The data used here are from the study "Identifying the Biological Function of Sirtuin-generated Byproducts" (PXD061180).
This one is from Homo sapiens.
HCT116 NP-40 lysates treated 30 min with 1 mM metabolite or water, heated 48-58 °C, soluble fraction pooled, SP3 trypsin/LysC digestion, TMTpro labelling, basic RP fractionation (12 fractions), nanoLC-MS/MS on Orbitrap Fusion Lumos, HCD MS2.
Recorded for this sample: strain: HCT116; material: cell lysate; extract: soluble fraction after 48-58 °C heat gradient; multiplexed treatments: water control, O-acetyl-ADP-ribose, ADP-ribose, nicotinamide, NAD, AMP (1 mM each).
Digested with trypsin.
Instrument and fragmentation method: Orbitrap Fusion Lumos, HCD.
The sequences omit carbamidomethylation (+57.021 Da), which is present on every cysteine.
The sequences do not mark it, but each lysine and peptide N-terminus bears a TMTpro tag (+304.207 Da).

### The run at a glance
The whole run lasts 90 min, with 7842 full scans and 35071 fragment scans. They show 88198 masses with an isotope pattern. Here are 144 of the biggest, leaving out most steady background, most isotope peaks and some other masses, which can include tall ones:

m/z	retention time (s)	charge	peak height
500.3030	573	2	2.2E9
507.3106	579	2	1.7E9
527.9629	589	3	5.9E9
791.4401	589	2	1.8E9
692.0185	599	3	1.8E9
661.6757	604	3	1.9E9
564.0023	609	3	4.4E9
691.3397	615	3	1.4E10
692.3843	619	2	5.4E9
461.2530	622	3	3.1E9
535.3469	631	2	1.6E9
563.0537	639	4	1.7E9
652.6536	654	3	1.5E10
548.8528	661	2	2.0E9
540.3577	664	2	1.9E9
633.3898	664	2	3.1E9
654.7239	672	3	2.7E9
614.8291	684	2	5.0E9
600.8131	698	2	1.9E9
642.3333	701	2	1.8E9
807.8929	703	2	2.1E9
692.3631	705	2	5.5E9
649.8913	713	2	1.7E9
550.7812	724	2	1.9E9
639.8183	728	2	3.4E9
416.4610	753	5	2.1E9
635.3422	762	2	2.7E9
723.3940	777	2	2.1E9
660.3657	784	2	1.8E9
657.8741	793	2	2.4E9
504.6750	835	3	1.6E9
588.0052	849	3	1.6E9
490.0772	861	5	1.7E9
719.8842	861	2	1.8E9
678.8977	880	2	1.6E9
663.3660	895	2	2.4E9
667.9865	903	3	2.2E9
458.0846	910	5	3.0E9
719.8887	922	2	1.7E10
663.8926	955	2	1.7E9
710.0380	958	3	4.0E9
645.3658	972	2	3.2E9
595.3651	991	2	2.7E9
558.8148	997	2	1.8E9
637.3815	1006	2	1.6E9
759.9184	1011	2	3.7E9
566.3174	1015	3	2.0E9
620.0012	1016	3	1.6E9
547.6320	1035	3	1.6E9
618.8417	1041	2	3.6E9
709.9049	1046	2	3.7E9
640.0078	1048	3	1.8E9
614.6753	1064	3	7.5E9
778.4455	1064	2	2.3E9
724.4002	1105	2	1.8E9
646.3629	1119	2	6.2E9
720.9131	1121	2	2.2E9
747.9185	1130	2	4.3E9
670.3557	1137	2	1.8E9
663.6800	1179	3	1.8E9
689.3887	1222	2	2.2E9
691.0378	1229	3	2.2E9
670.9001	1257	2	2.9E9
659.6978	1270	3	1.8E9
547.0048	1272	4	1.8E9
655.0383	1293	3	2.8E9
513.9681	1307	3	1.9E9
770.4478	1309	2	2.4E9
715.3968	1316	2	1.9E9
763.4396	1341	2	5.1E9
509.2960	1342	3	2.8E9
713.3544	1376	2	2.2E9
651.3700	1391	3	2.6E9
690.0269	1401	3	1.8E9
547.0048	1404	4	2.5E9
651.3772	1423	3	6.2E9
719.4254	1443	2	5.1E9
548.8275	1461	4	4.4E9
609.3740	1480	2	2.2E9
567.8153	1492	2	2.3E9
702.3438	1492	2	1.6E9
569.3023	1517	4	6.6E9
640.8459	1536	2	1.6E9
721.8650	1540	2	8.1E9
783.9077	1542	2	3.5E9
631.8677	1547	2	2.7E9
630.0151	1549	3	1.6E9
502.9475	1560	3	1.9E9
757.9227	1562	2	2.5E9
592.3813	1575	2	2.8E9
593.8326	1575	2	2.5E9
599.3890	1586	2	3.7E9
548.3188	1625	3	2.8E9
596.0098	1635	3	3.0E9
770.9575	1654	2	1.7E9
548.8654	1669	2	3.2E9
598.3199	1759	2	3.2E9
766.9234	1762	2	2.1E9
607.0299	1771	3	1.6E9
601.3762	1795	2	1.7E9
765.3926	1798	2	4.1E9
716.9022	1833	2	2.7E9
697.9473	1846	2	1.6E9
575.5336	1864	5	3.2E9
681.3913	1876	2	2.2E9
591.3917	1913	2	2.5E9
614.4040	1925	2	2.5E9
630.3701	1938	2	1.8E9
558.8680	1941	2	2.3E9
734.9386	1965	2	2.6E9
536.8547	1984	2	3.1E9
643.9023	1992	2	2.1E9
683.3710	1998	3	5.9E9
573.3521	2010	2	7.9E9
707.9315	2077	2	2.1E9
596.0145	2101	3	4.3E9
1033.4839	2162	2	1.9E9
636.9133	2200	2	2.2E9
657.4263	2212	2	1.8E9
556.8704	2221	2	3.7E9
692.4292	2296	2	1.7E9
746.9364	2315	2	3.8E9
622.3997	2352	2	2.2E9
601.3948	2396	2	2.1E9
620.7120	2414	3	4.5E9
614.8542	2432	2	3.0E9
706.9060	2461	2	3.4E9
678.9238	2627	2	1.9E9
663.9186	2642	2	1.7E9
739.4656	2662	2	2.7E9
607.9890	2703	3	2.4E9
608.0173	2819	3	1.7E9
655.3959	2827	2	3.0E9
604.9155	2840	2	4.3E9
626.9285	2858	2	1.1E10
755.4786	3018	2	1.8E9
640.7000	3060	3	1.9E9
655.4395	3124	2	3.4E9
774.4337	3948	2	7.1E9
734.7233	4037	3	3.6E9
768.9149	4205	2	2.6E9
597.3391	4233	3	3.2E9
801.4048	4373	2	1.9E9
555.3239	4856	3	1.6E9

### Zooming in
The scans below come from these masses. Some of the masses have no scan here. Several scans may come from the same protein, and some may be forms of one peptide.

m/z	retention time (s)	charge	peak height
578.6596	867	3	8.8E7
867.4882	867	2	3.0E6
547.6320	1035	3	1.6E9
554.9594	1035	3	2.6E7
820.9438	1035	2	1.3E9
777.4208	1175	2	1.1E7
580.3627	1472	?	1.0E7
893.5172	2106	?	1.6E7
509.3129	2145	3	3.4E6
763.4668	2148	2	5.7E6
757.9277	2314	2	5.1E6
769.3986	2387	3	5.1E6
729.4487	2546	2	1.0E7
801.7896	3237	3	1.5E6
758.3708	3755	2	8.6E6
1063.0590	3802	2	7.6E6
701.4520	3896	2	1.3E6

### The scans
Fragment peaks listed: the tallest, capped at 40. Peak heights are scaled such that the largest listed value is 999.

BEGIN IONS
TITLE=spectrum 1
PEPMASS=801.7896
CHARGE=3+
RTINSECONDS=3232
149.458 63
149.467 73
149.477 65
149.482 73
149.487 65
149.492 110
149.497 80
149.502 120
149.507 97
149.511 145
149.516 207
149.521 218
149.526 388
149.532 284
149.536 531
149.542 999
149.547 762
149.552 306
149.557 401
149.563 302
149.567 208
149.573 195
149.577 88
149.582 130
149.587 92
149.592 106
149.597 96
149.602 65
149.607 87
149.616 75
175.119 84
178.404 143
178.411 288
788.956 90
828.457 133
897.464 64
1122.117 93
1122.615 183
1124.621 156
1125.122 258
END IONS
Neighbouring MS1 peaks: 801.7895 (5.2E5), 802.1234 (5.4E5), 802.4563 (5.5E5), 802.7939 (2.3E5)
Ions assigned: 175.119 (y1), 828.457 (y7), 897.464 (b5)
Candidate sequences:
#1 TAYQEVFKPENISLR 0.60
#2 anything else 0.40
Source protein: Nonsense-mediated mRNA decay factor SMG5 (SMG5, Q9UPR3), if the peptide is right

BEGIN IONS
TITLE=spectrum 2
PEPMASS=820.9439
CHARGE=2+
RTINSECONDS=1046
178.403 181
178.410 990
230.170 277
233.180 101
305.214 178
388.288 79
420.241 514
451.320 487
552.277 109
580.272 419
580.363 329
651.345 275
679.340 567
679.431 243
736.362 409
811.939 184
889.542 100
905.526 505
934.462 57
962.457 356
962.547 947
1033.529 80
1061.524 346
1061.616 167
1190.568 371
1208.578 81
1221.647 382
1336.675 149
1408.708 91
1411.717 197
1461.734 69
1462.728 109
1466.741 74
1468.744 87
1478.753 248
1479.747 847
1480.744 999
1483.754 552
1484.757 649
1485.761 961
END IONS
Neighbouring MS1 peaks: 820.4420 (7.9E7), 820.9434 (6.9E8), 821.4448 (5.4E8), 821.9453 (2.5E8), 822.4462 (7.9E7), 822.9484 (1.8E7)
Ions assigned: 305.214 (whole tag), 420.241 (b1), 451.320 (y1), 552.277 (a2), 580.272 (b2), 580.363 (y2), 651.345 (a3), 679.340 (b3), 679.431 (y3), 736.362 (b4), 811.939 (parent-H2O^2), 905.526 (y5), 934.462 (a6), 962.457 (b6), 962.547 (y6), 1033.529 (a7), 1061.524 (b7), 1061.616 (y7), 1190.568 (b8), 1221.647 (y8)
Candidate sequences:
#1 DCVGPEVEK 0.99
Source protein: Phosphoglycerate kinase 1 (PGK1, P00558)

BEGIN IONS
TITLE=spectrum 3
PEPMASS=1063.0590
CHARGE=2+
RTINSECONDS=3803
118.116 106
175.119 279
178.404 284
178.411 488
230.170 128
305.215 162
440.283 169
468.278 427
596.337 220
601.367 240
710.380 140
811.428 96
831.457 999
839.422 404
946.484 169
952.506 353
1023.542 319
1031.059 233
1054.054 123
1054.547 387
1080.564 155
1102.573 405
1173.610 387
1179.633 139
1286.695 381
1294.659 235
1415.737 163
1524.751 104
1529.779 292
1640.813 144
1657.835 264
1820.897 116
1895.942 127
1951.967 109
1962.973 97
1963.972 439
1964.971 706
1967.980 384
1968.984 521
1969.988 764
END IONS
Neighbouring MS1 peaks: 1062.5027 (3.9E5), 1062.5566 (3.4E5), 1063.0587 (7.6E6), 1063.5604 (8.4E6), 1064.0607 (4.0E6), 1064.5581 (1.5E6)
Ions assigned: 175.119 (y1), 305.215 (whole tag), 440.283 (a1), 468.278 (b1), 596.337 (b2), 601.367 (y5), 710.380 (b3), 811.428 (a4), 831.457 (y7), 839.422 (b4), 946.484 (y8), 952.506 (b5), 1023.542 (b6), 1054.054 (parent-H2O^2), 1054.547 (parent-NH3^2), 1080.564 (b7), 1102.573 (y10), 1173.610 (y11), 1179.633 (b8), 1286.695 (y12), 1294.659 (b9), 1415.737 (y13), 1524.751 (b11), 1529.779 (y14), 1640.813 (y15-NH3), 1657.835 (y15)
Candidate sequences:
#1 YQNELAGVDTELLAER 0.99
Source protein: Nonsense-mediated mRNA decay factor SMG5 (SMG5, Q9UPR3)

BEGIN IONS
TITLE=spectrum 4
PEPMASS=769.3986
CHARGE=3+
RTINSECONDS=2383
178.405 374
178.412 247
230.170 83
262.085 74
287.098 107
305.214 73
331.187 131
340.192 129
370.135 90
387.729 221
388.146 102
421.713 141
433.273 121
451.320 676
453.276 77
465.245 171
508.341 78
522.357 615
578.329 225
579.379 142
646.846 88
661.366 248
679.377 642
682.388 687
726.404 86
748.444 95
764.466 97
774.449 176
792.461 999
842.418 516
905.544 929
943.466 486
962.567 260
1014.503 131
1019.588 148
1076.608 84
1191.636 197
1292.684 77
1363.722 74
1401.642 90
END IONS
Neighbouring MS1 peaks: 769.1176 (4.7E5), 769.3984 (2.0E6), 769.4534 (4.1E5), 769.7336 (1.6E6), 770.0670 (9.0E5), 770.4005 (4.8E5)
Ions assigned: 262.085 (internal TC), 287.098 (internal GGGD), 305.214 (whole tag), 421.713 (y4^2), 451.320 (y1), 465.245 (b1), 522.357 (y2), 578.329 (b2), 661.366 (b3-H2O), 679.377 (b3), 682.388 (y3), 764.466 (a4), 774.449 (b4-H2O), 792.461 (b4), 842.418 (y4), 905.544 (b5), 943.466 (y5), 962.567 (b6), 1014.503 (y6), 1019.588 (b7), 1076.608 (b8), 1191.636 (b9), 1292.684 (b10), 1363.722 (b11), 1401.642 (y11)
Candidate sequences:
#1 CITIIGGGDTATCCAK 0.99
Source protein: Phosphoglycerate kinase 1 (PGK1, P00558)

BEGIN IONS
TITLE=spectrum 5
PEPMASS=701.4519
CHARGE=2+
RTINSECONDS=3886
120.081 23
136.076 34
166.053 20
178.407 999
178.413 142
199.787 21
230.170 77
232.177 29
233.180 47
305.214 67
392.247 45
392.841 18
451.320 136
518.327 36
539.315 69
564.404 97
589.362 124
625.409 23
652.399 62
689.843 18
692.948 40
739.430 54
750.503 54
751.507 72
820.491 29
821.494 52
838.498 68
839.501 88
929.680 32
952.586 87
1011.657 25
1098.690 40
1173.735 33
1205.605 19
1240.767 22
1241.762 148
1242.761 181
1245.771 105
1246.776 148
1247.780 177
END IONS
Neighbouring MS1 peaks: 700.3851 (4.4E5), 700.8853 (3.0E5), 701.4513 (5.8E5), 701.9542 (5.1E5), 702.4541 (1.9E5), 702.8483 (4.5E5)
Ions assigned: 120.081 (imm(F)), 305.214 (whole tag), 392.247 (b1), 451.320 (y1), 539.315 (b2), 564.404 (y2), 652.399 (b3), 739.430 (b4), 750.503 (y4), 820.491 (b5-H2O), 838.498 (b5)
Candidate sequences:
#1 SFISVIK 0.99
Source protein: SCY1-like protein 2 (SCYL2, Q6P3W7)

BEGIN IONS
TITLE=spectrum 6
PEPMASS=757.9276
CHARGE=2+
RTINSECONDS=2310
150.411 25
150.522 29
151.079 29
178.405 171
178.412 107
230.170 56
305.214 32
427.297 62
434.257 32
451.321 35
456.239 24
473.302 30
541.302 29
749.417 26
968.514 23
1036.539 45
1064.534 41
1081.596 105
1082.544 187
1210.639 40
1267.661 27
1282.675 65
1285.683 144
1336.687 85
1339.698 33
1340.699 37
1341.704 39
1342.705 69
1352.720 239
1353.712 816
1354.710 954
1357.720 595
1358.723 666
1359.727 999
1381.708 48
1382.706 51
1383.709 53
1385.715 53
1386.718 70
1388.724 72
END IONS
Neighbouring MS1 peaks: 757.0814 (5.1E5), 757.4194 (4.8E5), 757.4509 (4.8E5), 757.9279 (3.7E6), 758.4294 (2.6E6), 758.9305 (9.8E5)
Ions assigned: none
Candidate sequences: no confident match

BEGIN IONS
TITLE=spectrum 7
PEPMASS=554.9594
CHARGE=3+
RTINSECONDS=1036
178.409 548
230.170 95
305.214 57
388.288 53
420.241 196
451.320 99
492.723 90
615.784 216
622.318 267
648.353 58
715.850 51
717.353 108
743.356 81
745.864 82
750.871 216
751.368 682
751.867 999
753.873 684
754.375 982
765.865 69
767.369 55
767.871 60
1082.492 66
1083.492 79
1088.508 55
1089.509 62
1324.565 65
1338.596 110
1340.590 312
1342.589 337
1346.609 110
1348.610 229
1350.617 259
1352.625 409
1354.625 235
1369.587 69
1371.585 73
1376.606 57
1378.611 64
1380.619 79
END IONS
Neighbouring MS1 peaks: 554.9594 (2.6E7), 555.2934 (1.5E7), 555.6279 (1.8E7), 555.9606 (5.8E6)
Ions assigned: none
Candidate sequences: unidentified

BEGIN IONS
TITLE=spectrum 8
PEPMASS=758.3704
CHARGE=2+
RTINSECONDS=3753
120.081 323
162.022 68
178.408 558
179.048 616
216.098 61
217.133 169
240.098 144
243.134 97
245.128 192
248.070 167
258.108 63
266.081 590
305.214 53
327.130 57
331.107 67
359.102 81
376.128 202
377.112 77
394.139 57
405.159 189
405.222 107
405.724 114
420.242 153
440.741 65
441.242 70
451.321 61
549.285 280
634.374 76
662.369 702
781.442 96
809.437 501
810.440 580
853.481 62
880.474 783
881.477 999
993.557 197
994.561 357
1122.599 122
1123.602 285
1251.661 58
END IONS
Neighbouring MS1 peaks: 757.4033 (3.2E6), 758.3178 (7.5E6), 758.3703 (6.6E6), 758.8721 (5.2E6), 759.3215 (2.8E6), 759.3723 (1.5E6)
Ions assigned: none
Candidate sequences: unidentified

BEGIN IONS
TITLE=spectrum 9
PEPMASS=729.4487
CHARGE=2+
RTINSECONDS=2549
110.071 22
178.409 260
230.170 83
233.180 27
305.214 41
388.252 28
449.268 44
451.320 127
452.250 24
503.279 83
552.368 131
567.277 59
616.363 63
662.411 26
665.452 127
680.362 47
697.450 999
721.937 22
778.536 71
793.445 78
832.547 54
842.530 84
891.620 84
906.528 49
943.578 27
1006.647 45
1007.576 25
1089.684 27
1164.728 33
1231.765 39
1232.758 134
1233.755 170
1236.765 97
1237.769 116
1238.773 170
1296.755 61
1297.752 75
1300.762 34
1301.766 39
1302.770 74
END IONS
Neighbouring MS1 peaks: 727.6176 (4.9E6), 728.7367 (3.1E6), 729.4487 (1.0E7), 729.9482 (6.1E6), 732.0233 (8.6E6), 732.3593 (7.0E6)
Ions assigned: 305.214 (whole tag), 451.320 (y1), 452.250 (b1), 503.279 (b2-CH4SO), 552.368 (y2), 567.277 (b2), 616.363 (b3-CH4SO), 665.452 (y3), 680.362 (b3), 697.450 (parent-CH4SO^2), 778.536 (y4), 793.445 (b4), 842.530 (b5-CH4SO), 891.620 (y5), 906.528 (b5), 943.578 (b6-CH4SO), 1006.647 (y6), 1007.576 (b6)
Candidate sequences:
#1 M[Oxidation]DLLLTK 0.99
Source protein: SCY1-like protein 2 (SCYL2, Q6P3W7)

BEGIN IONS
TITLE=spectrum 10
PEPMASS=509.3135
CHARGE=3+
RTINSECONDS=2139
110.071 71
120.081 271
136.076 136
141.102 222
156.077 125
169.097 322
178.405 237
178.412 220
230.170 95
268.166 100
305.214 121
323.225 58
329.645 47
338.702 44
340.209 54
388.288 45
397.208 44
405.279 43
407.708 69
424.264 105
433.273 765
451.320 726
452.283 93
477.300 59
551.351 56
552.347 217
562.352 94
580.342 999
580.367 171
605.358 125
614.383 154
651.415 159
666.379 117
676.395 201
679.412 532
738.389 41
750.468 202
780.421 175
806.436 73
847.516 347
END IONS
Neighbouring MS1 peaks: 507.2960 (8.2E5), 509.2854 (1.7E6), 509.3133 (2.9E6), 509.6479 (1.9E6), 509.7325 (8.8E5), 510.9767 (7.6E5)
Ions assigned: 120.081 (imm(F)), 141.102 (internal PA-CO), 169.097 (internal PA), 268.166 (internal VPA), 305.214 (whole tag), 397.208 (internal PAVE), 405.279 (a1), 424.264 (y5^2), 433.273 (b1), 451.320 (y1), 552.347 (a2), 562.352 (y2-H2O), 580.342 (b2), 580.367 (y2), 651.415 (a3), 679.412 (b3), 750.468 (y4)
Candidate sequences:
#1 QFVPAVEK 0.99
Source protein: Elongation factor G, mitochondrial (GFM1, Q96RP9)

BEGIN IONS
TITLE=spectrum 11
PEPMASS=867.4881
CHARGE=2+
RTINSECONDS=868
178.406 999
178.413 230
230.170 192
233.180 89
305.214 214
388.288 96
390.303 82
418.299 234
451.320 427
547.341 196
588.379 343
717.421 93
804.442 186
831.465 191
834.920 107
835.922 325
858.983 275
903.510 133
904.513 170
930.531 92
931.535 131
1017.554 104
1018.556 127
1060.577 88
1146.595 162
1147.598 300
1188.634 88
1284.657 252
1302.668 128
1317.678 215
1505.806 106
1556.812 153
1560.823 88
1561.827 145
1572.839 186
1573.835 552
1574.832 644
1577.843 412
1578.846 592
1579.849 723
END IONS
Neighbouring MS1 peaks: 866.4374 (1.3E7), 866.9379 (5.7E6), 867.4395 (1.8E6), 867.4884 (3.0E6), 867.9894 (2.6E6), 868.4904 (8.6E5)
Ions assigned: 305.214 (whole tag), 390.303 (a1), 418.299 (b1), 451.320 (y1), 547.341 (b2), 588.379 (y2), 717.421 (y3), 804.442 (b4), 831.465 (y4), 903.510 (b5), 930.531 (y5), 1017.554 (b6), 1018.556 (b6 iso1), 1146.595 (b7)
Candidate sequences:
#1 LEQEVNEHK 0.99
Source protein: Rho-associated protein kinase 1 (ROCK1, Q13464)

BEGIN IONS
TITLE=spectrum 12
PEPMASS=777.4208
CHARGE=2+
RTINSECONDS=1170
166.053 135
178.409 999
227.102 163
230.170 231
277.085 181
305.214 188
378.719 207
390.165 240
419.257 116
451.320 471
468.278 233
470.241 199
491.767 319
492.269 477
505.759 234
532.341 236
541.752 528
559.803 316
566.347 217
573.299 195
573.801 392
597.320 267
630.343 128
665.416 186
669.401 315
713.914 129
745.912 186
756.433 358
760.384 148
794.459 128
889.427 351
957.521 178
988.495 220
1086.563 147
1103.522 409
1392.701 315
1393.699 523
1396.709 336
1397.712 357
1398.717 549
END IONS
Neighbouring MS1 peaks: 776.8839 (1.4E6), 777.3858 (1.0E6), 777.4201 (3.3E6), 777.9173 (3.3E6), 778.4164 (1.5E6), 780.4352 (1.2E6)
Ions assigned: 305.214 (whole tag), 451.320 (y1), 468.278 (b1), 566.347 (y2), 597.320 (b2), 665.416 (y3), 760.384 (b3), 794.459 (y4), 889.427 (b4), 957.521 (y5), 988.495 (b5), 1086.563 (y6), 1103.522 (b6)
Candidate sequences:
#1 YEYEVDK 0.99
Source protein: Endoplasmic reticulum-Golgi intermediate compartment protein 2 (ERGIC2, Q96RQ1)

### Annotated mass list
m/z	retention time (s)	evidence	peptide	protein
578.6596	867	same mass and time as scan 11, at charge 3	LEQEVNEHK	ROCK1
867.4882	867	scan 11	LEQEVNEHK	ROCK1
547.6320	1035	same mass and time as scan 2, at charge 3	DCVGPEVEK	PGK1
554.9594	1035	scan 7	unassigned	-
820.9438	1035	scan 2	DCVGPEVEK	PGK1
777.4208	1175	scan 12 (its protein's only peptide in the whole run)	YEYEVDK	ERGIC2 (rests on one peptide)
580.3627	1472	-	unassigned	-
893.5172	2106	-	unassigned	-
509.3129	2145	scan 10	QFVPAVEK	GFM1
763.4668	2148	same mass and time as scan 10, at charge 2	QFVPAVEK	GFM1
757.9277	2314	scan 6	unassigned	-
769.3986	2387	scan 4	CITIIGGGDTATCCAK	PGK1
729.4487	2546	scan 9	M[Oxidation]DLLLTK	SCYL2
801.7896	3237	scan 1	TAYQEVFKPENISLR (uncertain)	SMG5, if the peptide is right
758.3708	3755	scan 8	unassigned	-
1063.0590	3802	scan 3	YQNELAGVDTELLAER	SMG5
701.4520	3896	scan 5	SFISVIK	SCYL2

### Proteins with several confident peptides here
- Scans 2 and 4: 2 peptides of Phosphoglycerate kinase 1 (PGK1, P00558). These scans cover residues 98-106 and 367-382 of its 417 residues.
- Scans 5 and 9: 2 peptides of SCY1-like protein 2 (SCYL2, Q6P3W7). These scans cover residues 433-439 and 590-596 of its 929 residues.